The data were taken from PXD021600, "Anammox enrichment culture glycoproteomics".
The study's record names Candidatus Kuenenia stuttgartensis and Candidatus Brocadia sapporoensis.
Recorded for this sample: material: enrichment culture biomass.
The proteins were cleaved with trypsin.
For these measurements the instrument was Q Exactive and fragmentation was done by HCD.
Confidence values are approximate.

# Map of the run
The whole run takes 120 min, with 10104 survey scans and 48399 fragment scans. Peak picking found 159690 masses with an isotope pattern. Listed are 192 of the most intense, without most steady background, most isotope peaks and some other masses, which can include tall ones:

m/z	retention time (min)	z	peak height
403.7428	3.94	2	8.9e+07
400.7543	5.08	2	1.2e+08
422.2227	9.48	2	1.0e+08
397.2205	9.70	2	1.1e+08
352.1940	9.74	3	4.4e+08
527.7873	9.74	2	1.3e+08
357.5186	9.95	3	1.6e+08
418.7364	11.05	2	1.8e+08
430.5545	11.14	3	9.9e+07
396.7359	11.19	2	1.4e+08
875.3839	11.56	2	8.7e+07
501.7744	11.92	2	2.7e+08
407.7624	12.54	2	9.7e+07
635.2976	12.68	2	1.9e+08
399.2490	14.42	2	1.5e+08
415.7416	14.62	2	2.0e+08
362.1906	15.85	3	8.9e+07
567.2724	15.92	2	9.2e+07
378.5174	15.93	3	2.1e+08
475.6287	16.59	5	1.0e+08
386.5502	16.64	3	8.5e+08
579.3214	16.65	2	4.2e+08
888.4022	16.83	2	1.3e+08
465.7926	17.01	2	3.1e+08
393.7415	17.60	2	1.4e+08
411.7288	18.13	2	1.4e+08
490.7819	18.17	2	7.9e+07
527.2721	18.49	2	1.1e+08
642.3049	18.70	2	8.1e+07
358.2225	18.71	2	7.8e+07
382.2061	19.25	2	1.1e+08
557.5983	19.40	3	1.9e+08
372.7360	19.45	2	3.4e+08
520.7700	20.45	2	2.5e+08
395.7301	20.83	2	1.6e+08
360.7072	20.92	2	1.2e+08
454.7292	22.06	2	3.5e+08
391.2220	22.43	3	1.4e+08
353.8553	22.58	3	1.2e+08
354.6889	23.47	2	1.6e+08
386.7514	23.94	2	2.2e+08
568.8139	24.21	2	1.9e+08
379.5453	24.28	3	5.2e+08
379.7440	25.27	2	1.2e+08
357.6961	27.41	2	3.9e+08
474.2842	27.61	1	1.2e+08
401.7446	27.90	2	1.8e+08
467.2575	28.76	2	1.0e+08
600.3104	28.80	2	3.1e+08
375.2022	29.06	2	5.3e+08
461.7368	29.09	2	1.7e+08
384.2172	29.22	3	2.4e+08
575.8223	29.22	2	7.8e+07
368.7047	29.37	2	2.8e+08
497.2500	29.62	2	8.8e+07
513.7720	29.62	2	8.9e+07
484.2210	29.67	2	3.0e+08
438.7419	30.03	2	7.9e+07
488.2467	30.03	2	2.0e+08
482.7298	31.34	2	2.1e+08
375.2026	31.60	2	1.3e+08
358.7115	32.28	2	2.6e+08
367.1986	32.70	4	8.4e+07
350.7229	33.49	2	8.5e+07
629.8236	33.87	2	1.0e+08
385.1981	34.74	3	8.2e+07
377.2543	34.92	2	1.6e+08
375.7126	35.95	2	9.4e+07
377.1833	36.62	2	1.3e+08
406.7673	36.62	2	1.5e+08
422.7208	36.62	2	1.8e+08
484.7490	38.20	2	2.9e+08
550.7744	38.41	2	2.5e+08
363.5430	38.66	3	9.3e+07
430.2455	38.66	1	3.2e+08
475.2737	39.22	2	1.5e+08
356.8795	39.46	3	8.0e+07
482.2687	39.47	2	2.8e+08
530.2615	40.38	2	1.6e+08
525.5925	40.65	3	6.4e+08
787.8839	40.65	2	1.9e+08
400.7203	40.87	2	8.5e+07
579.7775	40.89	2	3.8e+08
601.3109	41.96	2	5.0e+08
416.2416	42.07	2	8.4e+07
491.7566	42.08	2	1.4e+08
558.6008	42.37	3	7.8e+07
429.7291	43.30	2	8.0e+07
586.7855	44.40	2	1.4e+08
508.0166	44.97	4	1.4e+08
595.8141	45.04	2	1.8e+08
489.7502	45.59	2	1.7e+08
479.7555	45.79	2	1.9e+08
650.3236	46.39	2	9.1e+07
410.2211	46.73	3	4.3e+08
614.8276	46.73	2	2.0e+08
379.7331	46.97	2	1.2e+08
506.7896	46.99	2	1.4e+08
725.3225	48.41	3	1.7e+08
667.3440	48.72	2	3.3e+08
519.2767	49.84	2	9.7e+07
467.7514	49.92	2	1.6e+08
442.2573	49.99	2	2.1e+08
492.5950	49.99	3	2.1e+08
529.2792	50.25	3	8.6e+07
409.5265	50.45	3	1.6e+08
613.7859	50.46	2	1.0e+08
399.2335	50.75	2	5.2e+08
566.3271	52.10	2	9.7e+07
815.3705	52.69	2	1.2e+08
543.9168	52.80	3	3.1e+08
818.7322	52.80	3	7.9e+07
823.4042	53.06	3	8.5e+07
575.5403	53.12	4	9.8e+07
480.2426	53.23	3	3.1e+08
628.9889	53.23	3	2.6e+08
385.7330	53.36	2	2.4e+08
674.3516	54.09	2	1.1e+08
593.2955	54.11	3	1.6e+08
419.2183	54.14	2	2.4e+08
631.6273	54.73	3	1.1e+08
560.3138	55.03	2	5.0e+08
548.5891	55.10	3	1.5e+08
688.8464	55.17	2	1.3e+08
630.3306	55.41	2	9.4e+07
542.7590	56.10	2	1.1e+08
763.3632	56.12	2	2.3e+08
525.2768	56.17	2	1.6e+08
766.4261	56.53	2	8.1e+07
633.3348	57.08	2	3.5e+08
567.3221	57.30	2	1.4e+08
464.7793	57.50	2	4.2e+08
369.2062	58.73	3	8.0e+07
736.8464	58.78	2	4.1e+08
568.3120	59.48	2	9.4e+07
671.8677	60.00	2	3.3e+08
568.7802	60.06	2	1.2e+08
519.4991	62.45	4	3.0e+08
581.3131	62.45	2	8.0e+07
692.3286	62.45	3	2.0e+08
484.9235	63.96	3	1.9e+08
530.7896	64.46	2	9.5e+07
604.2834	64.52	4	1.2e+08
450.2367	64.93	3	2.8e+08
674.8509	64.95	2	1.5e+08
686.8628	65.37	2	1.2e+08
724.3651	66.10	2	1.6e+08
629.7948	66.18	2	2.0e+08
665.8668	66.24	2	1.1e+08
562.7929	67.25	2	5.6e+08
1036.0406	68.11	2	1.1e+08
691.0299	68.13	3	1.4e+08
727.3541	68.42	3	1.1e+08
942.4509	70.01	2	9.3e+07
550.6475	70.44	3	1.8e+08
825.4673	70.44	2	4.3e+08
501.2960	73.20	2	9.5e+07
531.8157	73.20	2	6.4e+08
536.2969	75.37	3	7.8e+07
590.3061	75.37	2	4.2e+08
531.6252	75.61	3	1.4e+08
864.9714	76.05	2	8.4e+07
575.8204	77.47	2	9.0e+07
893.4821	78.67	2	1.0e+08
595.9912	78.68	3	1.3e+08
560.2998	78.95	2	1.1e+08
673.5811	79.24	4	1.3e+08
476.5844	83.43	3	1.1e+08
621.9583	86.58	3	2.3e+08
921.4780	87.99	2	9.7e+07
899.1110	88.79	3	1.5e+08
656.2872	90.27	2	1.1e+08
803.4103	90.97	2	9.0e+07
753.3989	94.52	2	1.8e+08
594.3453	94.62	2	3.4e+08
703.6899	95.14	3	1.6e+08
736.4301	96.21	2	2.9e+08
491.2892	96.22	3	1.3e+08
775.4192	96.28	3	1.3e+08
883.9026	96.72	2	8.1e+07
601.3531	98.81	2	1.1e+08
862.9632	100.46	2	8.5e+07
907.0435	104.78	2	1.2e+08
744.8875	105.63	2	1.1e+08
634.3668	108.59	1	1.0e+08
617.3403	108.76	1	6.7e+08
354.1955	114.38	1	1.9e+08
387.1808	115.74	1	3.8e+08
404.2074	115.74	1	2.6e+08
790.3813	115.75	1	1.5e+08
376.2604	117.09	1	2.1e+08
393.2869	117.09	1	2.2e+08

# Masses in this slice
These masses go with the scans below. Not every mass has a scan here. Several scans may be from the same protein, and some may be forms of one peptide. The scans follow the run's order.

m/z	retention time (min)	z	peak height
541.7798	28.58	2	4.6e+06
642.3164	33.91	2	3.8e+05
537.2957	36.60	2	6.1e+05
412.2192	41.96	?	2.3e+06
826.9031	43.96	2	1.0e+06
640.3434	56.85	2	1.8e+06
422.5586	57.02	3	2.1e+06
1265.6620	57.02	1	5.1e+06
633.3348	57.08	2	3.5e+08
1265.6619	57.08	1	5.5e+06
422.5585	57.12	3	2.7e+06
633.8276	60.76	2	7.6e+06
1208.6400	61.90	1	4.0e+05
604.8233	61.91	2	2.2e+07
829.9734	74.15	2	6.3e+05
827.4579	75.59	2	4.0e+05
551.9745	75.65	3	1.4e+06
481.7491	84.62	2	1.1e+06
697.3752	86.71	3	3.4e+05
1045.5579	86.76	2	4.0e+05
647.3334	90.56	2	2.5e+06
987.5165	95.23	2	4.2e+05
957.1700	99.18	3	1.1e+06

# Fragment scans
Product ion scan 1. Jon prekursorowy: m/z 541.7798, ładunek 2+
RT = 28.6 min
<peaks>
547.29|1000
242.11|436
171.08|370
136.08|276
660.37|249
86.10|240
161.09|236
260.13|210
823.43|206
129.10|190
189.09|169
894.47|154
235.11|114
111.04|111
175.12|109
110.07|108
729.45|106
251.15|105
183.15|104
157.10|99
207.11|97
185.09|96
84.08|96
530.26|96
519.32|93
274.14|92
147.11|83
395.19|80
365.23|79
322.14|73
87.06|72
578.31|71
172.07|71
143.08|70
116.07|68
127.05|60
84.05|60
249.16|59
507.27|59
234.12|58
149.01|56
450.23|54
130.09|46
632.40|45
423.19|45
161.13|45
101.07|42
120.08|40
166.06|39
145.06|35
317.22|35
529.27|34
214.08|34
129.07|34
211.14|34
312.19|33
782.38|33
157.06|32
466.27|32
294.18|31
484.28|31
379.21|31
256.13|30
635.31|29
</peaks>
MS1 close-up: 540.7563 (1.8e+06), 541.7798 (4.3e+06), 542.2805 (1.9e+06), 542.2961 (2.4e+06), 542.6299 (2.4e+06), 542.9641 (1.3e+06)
First choice: TSAYLPSSTR 0.99
From: S-layer protein (KsCSTR_09970, A0A6G7GLF5, Kuenenia stuttgartiensis)
Peak annotations:
- 86.10: Imm-L/I
- 136.08: Imm-Y
- 157.10: int. PS-28
- 161.09: a2
- 171.08: b2-18
- 175.12: y1
- 183.15: int. LP-28
- 185.09: int. PS
- 189.09: b2
- 207.11: int. AY-28
- 211.14: int. LP
- 235.11: int. AY
- 242.11: b3-18
- 260.13: b3
- 274.14: y5^2
- 322.14: int. SAY
- 395.19: a4
- 423.19: b4
- 450.23: y4
- 529.27: y5-18
- 530.26: y5-17
- 547.29: y5
- 660.37: y6
- 823.43: y7
- 894.47: y8

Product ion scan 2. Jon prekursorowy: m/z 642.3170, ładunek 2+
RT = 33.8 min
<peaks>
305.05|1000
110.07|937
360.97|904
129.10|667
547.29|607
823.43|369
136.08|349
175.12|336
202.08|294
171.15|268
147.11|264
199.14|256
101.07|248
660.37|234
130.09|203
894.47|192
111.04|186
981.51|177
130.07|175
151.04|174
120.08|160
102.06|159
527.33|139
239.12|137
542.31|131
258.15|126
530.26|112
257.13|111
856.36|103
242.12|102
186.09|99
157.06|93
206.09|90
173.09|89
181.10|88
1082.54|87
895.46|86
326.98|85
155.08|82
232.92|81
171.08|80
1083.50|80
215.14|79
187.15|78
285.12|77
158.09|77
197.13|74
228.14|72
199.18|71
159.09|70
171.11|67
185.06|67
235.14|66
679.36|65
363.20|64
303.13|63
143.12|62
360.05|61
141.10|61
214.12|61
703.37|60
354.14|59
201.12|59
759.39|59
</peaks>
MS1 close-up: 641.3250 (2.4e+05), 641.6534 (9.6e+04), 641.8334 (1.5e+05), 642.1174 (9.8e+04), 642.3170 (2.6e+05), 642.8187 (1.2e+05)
Compared with scan 1, this peptide measures about 201.07 Da heavier. The peaks in common include scan 1's y1, y5, y6, y7 and y8.
First choice: SNTSAYLPSSTR 0.99
From: S-layer protein (KsCSTR_09970, A0A6G7GLF5, Kuenenia stuttgartiensis)
Peak annotations:
- 136.08: Imm-Y
- 158.09: y1-17
- 175.12: y1
- 185.06: b2-17
- 202.08: b2
- 285.12: b3-18
- 303.13: b3
- 363.20: y3
- 530.26: y5-17
- 547.29: y5
- 660.37: y6
- 823.43: y7
- 894.47: y8
- 981.51: y9
- 1082.54: y10

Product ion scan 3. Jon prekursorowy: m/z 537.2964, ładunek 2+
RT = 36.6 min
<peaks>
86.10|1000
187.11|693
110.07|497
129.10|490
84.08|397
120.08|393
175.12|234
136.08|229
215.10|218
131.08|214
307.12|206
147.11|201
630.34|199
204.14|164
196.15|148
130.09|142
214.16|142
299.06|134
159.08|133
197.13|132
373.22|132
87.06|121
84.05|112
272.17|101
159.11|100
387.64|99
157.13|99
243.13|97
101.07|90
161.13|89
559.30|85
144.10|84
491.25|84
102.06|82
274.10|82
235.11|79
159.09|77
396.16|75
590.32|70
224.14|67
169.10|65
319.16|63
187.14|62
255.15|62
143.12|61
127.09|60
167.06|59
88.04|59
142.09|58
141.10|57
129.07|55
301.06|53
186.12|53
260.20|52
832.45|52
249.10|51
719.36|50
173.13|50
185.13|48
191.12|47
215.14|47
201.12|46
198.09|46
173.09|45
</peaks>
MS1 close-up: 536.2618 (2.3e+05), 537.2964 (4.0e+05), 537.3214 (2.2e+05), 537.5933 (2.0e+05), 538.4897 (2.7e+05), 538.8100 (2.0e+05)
First choice: QILEVTADGK 0.99
From: S-layer protein (KsCSTR_09970, A0A6G7GLF5, Kuenenia stuttgartiensis)
Peak annotations:
- 84.05: Imm-E-18
- 84.08: Imm-K-17
- 86.10: Imm-L/I
- 88.04: Imm-D
- 101.07: a1
- 102.06: Imm-E
- 129.10: y1-18
- 130.09: y1-17
- 147.11: y1
- 186.12: y2-18
- 187.11: y2-17
- 204.14: y2
- 214.16: a2
- 224.14: b2-18
- 319.16: y3
- 491.25: y5
- 590.32: y6
- 719.36: y7
- 832.45: y8

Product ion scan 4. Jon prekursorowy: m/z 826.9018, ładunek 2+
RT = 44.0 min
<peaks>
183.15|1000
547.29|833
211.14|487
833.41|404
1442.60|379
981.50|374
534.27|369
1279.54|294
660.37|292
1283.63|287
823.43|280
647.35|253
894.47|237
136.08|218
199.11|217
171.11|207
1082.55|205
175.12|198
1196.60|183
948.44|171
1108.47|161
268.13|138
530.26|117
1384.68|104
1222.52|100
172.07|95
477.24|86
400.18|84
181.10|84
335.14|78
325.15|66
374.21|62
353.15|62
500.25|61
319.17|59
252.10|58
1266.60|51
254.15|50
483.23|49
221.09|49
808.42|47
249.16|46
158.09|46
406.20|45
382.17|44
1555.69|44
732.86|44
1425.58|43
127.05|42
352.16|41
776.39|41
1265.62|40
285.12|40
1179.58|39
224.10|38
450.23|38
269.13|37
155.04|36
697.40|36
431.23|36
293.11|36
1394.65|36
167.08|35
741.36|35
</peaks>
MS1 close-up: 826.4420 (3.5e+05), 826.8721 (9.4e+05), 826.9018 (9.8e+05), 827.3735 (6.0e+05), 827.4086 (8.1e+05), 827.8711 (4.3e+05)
Against scan 2, the neutral mass is about 369.17 Da heavier. The peaks in common include that scan's y1, y5, y6, y7, y8, y9 and y10.
First choice: GNPTSNTSAYLPSSTR 0.99
From: S-layer protein (KsCSTR_09970, A0A6G7GLF5, Kuenenia stuttgartiensis)
Peak annotations:
- 136.08: Imm-Y
- 155.04: b2-17
- 158.09: y1-17
- 171.11: int. PT-28
- 172.07: b2
- 175.12: y1
- 181.10: int. PT-18
- 183.15: int. LP-28
- 199.11: int. PT
- 211.14: int. LP
- 252.10: b3-17
- 269.13: b3
- 352.16: b4-18
- 353.15: b4-17
- 374.21: int. YLP
- 400.18: int. NPTS
- 450.23: y4
- 530.26: y5-17
- 547.29: y5
- 660.37: y6
- 732.86: y14-17^2
- 741.36: y14^2
- 823.43: y7
- 894.47: y8
- 981.50: y9
- 1082.55: y10
- 1179.58: y11-17
- 1196.60: y11
- 1265.62: y12-18
- 1266.60: y12-17
- 1283.63: y12
- 1384.68: y13

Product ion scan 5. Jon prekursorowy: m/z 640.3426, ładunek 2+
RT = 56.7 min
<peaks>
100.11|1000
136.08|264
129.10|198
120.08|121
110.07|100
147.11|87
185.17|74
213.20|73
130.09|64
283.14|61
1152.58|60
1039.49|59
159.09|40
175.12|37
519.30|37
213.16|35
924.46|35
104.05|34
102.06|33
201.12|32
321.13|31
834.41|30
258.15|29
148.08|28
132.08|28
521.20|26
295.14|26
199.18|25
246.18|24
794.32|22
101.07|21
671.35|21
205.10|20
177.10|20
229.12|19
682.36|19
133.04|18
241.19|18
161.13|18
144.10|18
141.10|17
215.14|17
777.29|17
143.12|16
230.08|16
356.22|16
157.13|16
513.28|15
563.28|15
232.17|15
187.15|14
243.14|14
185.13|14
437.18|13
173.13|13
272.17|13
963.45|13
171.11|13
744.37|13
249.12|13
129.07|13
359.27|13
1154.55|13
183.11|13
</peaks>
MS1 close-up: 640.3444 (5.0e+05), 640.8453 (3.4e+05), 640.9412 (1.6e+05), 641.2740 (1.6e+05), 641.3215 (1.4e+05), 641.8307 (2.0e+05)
First choice: not identified

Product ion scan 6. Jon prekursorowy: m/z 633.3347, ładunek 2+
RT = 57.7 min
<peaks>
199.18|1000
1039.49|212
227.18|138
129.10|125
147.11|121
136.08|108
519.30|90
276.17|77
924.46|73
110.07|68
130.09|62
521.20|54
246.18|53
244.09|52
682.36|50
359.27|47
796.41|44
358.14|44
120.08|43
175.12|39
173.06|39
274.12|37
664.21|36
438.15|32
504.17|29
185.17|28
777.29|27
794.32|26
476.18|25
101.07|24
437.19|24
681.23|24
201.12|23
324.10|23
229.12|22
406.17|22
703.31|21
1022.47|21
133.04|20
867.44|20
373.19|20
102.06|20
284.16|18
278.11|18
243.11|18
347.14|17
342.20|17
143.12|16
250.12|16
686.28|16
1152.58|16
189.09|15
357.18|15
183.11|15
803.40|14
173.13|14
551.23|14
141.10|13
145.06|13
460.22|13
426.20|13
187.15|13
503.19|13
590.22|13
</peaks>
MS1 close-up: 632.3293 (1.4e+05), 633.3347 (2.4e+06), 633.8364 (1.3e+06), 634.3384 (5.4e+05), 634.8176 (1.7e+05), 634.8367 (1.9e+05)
First choice: LIDGANYC[+57.0215]LVK 0.99
From: S-layer protein (KsCSTR_09970, A0A6G7GLF5, Kuenenia stuttgartiensis)
Peak annotations:
- 129.10: y1-18
- 130.09: y1-17
- 133.04: Imm-C(cam)
- 136.08: Imm-Y
- 145.06: int. DG-28
- 147.11: y1
- 173.06: int. DG
- 199.18: a2
- 201.12: int. ID-28
- 227.18: b2
- 229.12: int. ID
- 243.11: int. GAN
- 244.09: int. DGA
- 246.18: y2
- 250.12: int. NY-28
- 274.12: int. C[+57.0215]L
- 278.11: int. NY
- 324.10: int. YC[+57.0215]
- 342.20: b3
- 357.18: int. IDGA
- 358.14: int. DGAN
- 359.27: y3
- 373.19: int. C[+57.0215]LV
- 406.17: int. GANY
- 437.19: int. YC[+57.0215]L
- 438.15: int. NYC[+57.0215]
- 519.30: y4
- 551.23: int. NYC[+57.0215]L
- 682.36: y5
- 796.41: y6
- 867.44: y7
- 924.46: y8
- 1022.47: y9-17
- 1039.49: y9
- 1152.58: y10

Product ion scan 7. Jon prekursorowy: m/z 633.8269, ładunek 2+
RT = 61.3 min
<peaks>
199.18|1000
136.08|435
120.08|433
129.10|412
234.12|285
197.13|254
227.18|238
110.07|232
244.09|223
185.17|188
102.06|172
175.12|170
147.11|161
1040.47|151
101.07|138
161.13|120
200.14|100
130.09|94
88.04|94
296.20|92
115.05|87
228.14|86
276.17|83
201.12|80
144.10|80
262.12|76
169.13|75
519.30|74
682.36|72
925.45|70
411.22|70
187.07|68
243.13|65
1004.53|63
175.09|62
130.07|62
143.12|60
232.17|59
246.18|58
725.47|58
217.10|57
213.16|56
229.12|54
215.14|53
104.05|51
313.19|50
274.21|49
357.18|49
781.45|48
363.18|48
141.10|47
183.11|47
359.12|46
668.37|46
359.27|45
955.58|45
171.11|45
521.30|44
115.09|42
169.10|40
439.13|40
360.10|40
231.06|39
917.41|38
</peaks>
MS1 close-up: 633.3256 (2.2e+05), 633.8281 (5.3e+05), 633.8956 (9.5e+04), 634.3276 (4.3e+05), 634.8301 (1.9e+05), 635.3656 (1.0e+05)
Against scan 6, this peptide measures about 0.98 Da heavier. Recurring here: that scan's b2, y1, y2, y3, y4 and y5. Moved by the same mass: scan 6's y8 to 925.45, y9 to 1040.47.
First choice: LIDGAN[+0.9840]YC[+57.0215]LVK 0.95
From: S-layer protein (KsCSTR_09970, A0A6G7GLF5, Kuenenia stuttgartiensis)
Peak annotations:
- 88.04: Imm-D
- 129.10: y1-18
- 130.09: y1-17
- 136.08: Imm-Y
- 147.11: y1
- 199.18: a2
- 227.18: b2
- 244.09: int. DGA
- 246.18: y2
- 357.18: int. IDGA
- 359.12: int. DGAN[+0.9840]
- 359.27: y3
- 439.13: int. N[+0.9840]YC[+57.0215]
- 519.30: y4
- 682.36: y5
- 925.45: y8
- 1040.47: y9

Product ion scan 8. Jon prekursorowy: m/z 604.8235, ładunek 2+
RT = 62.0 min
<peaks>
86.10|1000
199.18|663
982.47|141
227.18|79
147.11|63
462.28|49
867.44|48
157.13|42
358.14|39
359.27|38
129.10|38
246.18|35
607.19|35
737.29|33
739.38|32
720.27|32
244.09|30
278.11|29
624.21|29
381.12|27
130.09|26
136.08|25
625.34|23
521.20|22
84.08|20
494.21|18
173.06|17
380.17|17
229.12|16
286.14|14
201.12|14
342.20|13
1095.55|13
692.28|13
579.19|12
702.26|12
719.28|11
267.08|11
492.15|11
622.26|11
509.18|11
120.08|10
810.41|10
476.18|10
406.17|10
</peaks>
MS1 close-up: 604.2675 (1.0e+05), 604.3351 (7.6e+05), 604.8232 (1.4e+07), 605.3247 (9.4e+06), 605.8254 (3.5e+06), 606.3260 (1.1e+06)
Against scan 6, the neutral mass is about 57.02 Da lighter. Recurring here: that scan's b2, b3, y1, y2 and y3. Moved by the same mass: that scan's y4 to 462.28, y5 to 625.34, y6 to 739.38, y8 to 867.44, y9 to 982.47.
First choice: LIDGANYCLVK 0.99
From: S-layer protein (KsCSTR_09970, A0A6G7GLF5, Kuenenia stuttgartiensis)
Peak annotations:
- 84.08: Imm-K-17
- 86.10: Imm-L/I
- 129.10: y1-18
- 130.09: y1-17
- 136.08: Imm-Y
- 147.11: y1
- 173.06: int. DG
- 199.18: a2
- 201.12: int. ID-28
- 227.18: b2
- 229.12: int. ID
- 244.09: int. DGA
- 246.18: y2
- 267.08: int. YC
- 278.11: int. NY
- 286.14: int. IDG
- 342.20: b3
- 358.14: int. DGAN
- 359.27: y3
- 380.17: int. YCL
- 381.12: int. NYC
- 406.17: int. GANY
- 462.28: y4
- 494.21: int. NYCL
- 625.34: y5
- 739.38: y6
- 867.44: y8
- 982.47: y9
- 1095.55: y10

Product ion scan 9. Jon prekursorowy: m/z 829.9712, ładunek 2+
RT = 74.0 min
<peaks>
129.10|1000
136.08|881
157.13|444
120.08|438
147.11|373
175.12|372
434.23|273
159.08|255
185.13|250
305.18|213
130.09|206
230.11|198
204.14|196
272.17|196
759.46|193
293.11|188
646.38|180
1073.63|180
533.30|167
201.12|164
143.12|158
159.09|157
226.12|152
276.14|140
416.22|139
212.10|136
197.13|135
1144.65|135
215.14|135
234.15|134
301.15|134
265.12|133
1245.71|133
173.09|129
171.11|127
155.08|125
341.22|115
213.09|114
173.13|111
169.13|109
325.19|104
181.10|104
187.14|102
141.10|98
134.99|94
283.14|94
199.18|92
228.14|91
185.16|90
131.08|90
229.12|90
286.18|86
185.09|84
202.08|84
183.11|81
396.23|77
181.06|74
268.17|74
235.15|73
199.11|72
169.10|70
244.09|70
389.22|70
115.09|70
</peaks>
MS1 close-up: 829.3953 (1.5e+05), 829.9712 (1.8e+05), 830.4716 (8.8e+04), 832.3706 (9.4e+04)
First choice: ALTGATASNIILVETGK 0.99
From: S-layer protein (KsCSTR_09970, A0A6G7GLF5, Kuenenia stuttgartiensis)
Peak annotations:
- 129.10: y1-18
- 130.09: y1-17
- 147.11: y1
- 157.13: a2
- 185.13: b2
- 204.14: y2
- 212.10: int. TGA-18
- 230.11: int. TGA
- 268.17: b3-18
- 286.18: b3
- 301.15: int. GATA
- 305.18: y3
- 325.19: b4-18
- 341.22: int. NII
- 396.23: b5-18
- 416.22: y4-18
- 434.23: y4
- 533.30: y5
- 646.38: y6
- 759.46: y7
- 1073.63: y10
- 1144.65: y11
- 1245.71: y12

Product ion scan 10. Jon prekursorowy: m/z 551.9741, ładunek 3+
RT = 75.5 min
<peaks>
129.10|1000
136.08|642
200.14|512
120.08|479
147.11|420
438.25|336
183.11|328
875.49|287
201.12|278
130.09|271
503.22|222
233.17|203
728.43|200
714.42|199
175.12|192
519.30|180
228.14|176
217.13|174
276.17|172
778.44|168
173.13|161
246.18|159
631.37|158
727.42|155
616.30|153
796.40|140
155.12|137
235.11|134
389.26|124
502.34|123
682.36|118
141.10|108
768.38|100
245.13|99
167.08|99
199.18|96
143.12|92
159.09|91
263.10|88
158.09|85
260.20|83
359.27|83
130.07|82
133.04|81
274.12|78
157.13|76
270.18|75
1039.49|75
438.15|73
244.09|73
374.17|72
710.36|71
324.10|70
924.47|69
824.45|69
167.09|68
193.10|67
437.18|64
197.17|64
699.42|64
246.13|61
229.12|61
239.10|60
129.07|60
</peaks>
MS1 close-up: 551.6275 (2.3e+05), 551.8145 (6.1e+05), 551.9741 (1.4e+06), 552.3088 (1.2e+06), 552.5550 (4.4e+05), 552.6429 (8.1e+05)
Against scan 6, the neutral mass is about 388.25 Da heavier. Recurring here: that scan's y1, y2, y3, y4, y5, y6, y8 and y9.
First choice: IFKLIDGANYC[+57.0215]LVK 0.99
From: S-layer protein (KsCSTR_09970, A0A6G7GLF5, Kuenenia stuttgartiensis)
Peak annotations:
- 120.08: Imm-F
- 129.10: y1-18
- 130.09: y1-17
- 133.04: Imm-C(cam)
- 136.08: Imm-Y
- 147.11: y1
- 233.17: a2
- 244.09: int. DGA
- 246.18: y2
- 359.27: y3
- 389.26: b3
- 437.18: int. YC[+57.0215]L
- 438.15: int. NYC[+57.0215]
- 502.34: b4
- 519.30: y4
- 682.36: y5
- 796.40: y6
- 924.47: y8
- 1039.49: y9

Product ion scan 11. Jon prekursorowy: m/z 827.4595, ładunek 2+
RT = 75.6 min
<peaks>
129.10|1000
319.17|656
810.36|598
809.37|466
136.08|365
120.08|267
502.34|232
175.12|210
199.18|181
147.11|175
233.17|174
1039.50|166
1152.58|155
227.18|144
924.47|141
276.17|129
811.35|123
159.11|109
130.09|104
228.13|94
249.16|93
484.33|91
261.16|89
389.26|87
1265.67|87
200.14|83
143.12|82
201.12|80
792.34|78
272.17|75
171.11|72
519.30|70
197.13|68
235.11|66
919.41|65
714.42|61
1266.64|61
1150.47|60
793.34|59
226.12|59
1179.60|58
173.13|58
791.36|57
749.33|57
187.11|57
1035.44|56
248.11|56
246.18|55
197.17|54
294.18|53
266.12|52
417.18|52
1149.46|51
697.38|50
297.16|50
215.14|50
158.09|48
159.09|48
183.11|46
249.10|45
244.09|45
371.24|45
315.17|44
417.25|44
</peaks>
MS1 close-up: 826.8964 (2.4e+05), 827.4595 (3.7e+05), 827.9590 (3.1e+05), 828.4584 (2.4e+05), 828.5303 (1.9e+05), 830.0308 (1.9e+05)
The same neutral mass as scan 10, in a different charge state and at about the same time. Recurring here: that scan's b3, b4, y1, y2, y4, y8 and y9.
First choice: IFKLIDGANYC[+57.0215]LVK 0.99
From: S-layer protein (KsCSTR_09970, A0A6G7GLF5, Kuenenia stuttgartiensis)
Peak annotations:
- 120.08: Imm-F
- 129.10: y1-18
- 130.09: y1-17
- 136.08: Imm-Y
- 147.11: y1
- 233.17: a2
- 244.09: int. DGA
- 246.18: y2
- 261.16: b2
- 371.24: b3-18
- 389.26: b3
- 484.33: b4-18
- 502.34: b4
- 519.30: y4
- 697.38: y12^2
- 924.47: y8
- 1039.50: y9
- 1152.58: y10
- 1265.67: y11

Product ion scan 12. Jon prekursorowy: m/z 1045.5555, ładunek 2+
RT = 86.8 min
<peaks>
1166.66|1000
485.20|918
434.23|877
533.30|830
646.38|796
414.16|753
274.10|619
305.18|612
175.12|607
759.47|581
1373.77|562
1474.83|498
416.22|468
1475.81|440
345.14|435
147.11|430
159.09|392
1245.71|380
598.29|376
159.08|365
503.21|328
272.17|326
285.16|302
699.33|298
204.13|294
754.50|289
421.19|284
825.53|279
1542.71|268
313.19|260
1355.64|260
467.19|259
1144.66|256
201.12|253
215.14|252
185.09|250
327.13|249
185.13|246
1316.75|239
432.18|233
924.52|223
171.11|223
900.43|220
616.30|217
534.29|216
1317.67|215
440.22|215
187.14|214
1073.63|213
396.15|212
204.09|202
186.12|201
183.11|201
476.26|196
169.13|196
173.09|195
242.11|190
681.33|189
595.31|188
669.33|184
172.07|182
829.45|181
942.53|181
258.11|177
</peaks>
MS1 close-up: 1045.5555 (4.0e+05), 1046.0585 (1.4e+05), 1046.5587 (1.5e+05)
Against scan 9, the neutral mass is about 431.17 Da heavier. The peaks in common include that scan's y3, y4, y5, y6, y7, y10, y11 and y12. Moved by the same mass: scan 9's b2 to 616.30 (b7 here).
First choice: SATGDALTGATASNIILVETGK 0.99
From: S-layer protein (KsCSTR_09970, A0A6G7GLF5, Kuenenia stuttgartiensis)
Peak annotations:
- 147.11: y1
- 159.08: b2
- 173.09: int. AT
- 185.13: int. AL
- 186.12: y2-18
- 187.14: int. LT-28
- 204.13: y2
- 215.14: int. LT
- 242.11: b3-18
- 274.10: int. TGD
- 305.18: y3
- 345.14: int. ATGD
- 414.16: b5-18
- 416.22: y4-18
- 432.18: b5
- 434.23: y4
- 485.20: b6-18
- 503.21: b6
- 533.30: y5
- 598.29: b7-18
- 616.30: b7
- 646.38: y6
- 699.33: b8-18
- 759.47: y7
- 1073.63: y10
- 1144.66: y11
- 1245.71: y12
- 1316.75: y13
- 1373.77: y14
- 1474.83: y15

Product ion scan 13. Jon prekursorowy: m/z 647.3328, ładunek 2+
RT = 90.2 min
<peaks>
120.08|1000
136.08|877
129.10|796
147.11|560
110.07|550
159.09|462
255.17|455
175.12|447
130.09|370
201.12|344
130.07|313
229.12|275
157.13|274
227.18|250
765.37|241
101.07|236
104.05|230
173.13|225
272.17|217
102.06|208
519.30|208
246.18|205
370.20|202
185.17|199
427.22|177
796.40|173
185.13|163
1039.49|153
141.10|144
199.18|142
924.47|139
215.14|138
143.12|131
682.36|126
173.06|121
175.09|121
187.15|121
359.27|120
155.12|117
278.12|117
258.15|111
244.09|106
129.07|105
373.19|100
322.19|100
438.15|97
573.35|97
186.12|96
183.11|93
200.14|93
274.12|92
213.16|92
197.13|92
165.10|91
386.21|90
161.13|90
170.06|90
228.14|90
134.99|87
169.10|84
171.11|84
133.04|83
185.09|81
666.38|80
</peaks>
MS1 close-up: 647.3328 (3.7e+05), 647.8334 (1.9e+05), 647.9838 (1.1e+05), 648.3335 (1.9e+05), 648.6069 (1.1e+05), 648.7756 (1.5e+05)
Compared with scan 6, this peptide measures about 28.00 Da heavier. Shared peaks include scan 6's y1, y2, y3, y4, y5, y6, y8 and y9. Shifted by that mass: that scan's b2 to 255.17, b3 to 370.20.
First choice: [+27.9949]-LIDGANYC[+57.0215]LVK 0.90
From: S-layer protein (KsCSTR_09970, A0A6G7GLF5, Kuenenia stuttgartiensis)
Peak annotations:
- 129.10: y1-18
- 130.09: y1-17
- 133.04: Imm-C(cam)
- 136.08: Imm-Y
- 147.11: y1
- 227.18: a2
- 244.09: int. DGA
- 246.18: y2
- 255.17: b2
- 359.27: y3
- 370.20: b3
- 373.19: int. C[+57.0215]LV
- 427.22: b4
- 438.15: int. NYC[+57.0215]
- 519.30: y4
- 682.36: y5
- 796.40: y6
- 924.47: y8
- 1039.49: y9

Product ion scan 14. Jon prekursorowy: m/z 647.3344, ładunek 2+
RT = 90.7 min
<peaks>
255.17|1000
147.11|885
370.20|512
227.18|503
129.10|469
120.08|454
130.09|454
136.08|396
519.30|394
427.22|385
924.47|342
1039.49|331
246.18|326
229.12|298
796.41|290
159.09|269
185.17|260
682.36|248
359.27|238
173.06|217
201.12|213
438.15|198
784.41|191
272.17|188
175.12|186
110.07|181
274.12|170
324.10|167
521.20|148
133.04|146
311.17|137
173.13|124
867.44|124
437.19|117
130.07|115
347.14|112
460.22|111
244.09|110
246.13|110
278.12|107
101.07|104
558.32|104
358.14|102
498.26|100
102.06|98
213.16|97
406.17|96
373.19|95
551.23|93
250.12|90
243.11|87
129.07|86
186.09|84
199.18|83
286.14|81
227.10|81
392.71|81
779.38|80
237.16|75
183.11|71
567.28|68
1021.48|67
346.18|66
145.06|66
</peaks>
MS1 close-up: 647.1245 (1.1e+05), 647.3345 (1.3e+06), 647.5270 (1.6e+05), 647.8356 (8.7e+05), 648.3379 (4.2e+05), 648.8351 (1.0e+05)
Same precursor as scan 13 and at about the same time. Shared peaks include scan 13's y1, y2, y3, y4, y5, y6, y8 and y9.
First choice: [+27.9949]-LIDGANYC[+57.0215]LVK 0.90
From: S-layer protein (KsCSTR_09970, A0A6G7GLF5, Kuenenia stuttgartiensis)
Peak annotations:
- 101.07: int. GA-28
- 129.07: int. GA
- 129.10: y1-18
- 130.09: y1-17
- 133.04: Imm-C(cam)
- 136.08: Imm-Y
- 145.06: int. DG-28
- 147.11: y1
- 173.06: int. DG
- 185.17: int. LV-28
- 186.09: int. AN
- 201.12: int. ID-28
- 213.16: int. LV
- 227.18: a2
- 229.12: int. ID
- 237.16: b2-18
- 243.11: int. GAN
- 244.09: int. DGA
- 246.13: int. C[+57.0215]L-28
- 246.18: y2
- 250.12: int. NY-28
- 255.17: b2
- 274.12: int. C[+57.0215]L
- 278.12: int. NY
- 286.14: int. IDG
- 324.10: int. YC[+57.0215]
- 358.14: int. DGAN
- 359.27: y3
- 370.20: b3
- 373.19: int. C[+57.0215]LV
- 406.17: int. GANY
- 427.22: b4
- 437.19: int. YC[+57.0215]L
- 438.15: int. NYC[+57.0215]
- 498.26: b5
- 519.30: y4
- 551.23: int. NYC[+57.0215]L
- 682.36: y5
- 779.38: y6-17
- 796.41: y6
- 867.44: y7
- 924.47: y8
- 1021.48: y9-18
- 1039.49: y9

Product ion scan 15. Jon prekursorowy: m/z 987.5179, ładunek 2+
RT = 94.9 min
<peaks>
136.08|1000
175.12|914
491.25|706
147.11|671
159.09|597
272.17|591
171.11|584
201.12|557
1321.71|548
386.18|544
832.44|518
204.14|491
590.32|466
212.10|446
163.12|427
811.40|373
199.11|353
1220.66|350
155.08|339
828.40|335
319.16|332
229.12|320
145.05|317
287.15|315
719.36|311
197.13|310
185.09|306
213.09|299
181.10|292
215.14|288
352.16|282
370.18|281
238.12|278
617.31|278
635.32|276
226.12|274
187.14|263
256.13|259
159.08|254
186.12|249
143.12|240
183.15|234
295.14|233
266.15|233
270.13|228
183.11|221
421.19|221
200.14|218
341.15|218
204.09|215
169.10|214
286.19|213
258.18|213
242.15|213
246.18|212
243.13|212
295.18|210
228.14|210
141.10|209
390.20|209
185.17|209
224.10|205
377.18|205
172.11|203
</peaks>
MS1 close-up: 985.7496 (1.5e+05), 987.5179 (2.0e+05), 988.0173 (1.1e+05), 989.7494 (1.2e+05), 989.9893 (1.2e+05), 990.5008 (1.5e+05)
Against scan 3, the neutral mass is about 900.44 Da heavier. Shared peaks include scan 3's y1, y2, y3, y5, y6, y7 and y8.
First choice: GGPTGPSVTFQILEVTADGK 0.99
From: S-layer protein (KsCSTR_09970, A0A6G7GLF5, Kuenenia stuttgartiensis)
Peak annotations:
- 147.11: y1
- 186.12: y2-18
- 204.14: y2
- 212.10: b3
- 238.12: int. GPT-18
- 256.13: int. GPT
- 295.14: b4-18
- 319.16: y3
- 352.16: b5-18
- 370.18: b5
- 377.18: int. TFQ
- 390.20: y4
- 491.25: y5
- 590.32: y6
- 635.32: b8-18
- 719.36: y7
- 832.44: y8
- 1220.66: y11
- 1321.71: y12

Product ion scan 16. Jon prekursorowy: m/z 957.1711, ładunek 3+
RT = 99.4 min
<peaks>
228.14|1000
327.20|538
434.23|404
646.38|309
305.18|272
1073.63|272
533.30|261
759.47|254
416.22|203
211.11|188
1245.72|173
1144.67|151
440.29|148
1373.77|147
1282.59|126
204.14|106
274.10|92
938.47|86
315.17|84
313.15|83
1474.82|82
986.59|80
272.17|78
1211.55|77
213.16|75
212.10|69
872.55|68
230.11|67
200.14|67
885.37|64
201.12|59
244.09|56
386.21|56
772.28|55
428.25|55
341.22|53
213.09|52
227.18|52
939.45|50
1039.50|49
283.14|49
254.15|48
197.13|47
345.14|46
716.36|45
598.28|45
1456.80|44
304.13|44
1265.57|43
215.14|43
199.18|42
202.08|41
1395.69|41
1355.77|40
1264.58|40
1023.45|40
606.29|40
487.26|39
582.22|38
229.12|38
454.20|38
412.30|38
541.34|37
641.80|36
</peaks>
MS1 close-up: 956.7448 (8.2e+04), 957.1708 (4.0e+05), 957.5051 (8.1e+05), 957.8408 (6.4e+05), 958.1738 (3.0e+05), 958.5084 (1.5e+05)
First choice: VQVIDQDSATGD[-18.0106]ALTGATASNIILVETGK 0.45 / VQVIDQD[-18.0106]SATGDALTGATASNIILVETGK 0.20 / VQVID[-18.0106]QDSATGDALTGATASNIILVETGK 0.20
From: S-layer protein (KsCSTR_09970, A0A6G7GLF5, Kuenenia stuttgartiensis), if the peptide is right
Peak annotations, taking the likeliest candidate:
- 197.13: int. LT-18
- 199.18: int. II-28
- 200.14: a2
- 201.12: int. ID-28
- 202.08: int. SN
- 204.14: y2
- 211.11: b2-17
- 212.10: int. ATG-18
- 213.16: int. VI
- 215.14: int. LT
- 227.18: int. II
- 228.14: b2
- 229.12: int. ID
- 230.11: int. ATG
- 244.09: int. DQ
- 274.10: int. DSA
- 305.18: y3
- 315.17: int. SNI
- 327.20: b3
- 341.22: int. QVI
- 386.21: int. ASNI
- 412.30: a4
- 416.22: y4-18
- 428.25: int. SNII
- 434.23: y4
- 440.29: b4
- 533.30: y5
- 646.38: y6
- 759.47: y7
- 872.55: y8
- 938.47: b9-18
- 939.45: b9-17
- 986.59: y9
- 1073.63: y10
- 1144.67: y11
- 1211.55: b12
- 1245.72: y12
- 1264.58: b13-18
- 1265.57: b13-17
- 1282.59: b13
- 1355.77: y14-18
- 1373.77: y14
- 1395.69: b14
- 1456.80: y15-18
- 1474.82: y15

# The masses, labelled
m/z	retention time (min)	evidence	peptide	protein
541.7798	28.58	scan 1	TSAYLPSSTR	S-layer protein (A0A6G7GLF5)
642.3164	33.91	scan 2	SNTSAYLPSSTR	S-layer protein (A0A6G7GLF5)
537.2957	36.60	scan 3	QILEVTADGK	S-layer protein (A0A6G7GLF5)
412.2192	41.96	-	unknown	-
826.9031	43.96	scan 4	GNPTSNTSAYLPSSTR	S-layer protein (A0A6G7GLF5)
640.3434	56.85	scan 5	unknown	-
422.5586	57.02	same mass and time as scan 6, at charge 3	LIDGANYC[+57.0215]LVK	S-layer protein (A0A6G7GLF5)
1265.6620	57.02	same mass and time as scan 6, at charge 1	LIDGANYC[+57.0215]LVK	S-layer protein (A0A6G7GLF5)
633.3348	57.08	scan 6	LIDGANYC[+57.0215]LVK	S-layer protein (A0A6G7GLF5)
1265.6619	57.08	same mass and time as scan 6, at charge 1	LIDGANYC[+57.0215]LVK	S-layer protein (A0A6G7GLF5)
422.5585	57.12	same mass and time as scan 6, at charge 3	LIDGANYC[+57.0215]LVK	S-layer protein (A0A6G7GLF5)
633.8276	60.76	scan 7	LIDGAN[+0.9840]YC[+57.0215]LVK	S-layer protein (A0A6G7GLF5)
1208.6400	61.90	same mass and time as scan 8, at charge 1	LIDGANYCLVK	S-layer protein (A0A6G7GLF5)
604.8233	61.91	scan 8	LIDGANYCLVK	S-layer protein (A0A6G7GLF5)
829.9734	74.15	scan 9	ALTGATASNIILVETGK	S-layer protein (A0A6G7GLF5)
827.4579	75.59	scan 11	IFKLIDGANYC[+57.0215]LVK	S-layer protein (A0A6G7GLF5)
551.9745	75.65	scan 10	IFKLIDGANYC[+57.0215]LVK	S-layer protein (A0A6G7GLF5)
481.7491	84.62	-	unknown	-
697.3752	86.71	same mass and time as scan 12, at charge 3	SATGDALTGATASNIILVETGK	S-layer protein (A0A6G7GLF5)
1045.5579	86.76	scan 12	SATGDALTGATASNIILVETGK	S-layer protein (A0A6G7GLF5)
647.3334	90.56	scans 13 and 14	[+27.9949]-LIDGANYC[+57.0215]LVK	S-layer protein (A0A6G7GLF5)
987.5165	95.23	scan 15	GGPTGPSVTFQILEVTADGK	S-layer protein (A0A6G7GLF5)
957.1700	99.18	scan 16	VQVIDQDSATGD[-18.0106]ALTGATASNIILVETGK (only a guess)	S-layer protein (A0A6G7GLF5), if the peptide is right

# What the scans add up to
- Scans 1, 2, 3, 4, 6, 7, 8, 9, 10, 11, 12, 13, 14 and 15: 9 peptides of S-layer protein (KsCSTR_09970, A0A6G7GLF5, Kuenenia stuttgartiensis). These scans cover residues 263-284, 328-347 and 403-432 of its 1563 residues. Scan 16 may belong here too.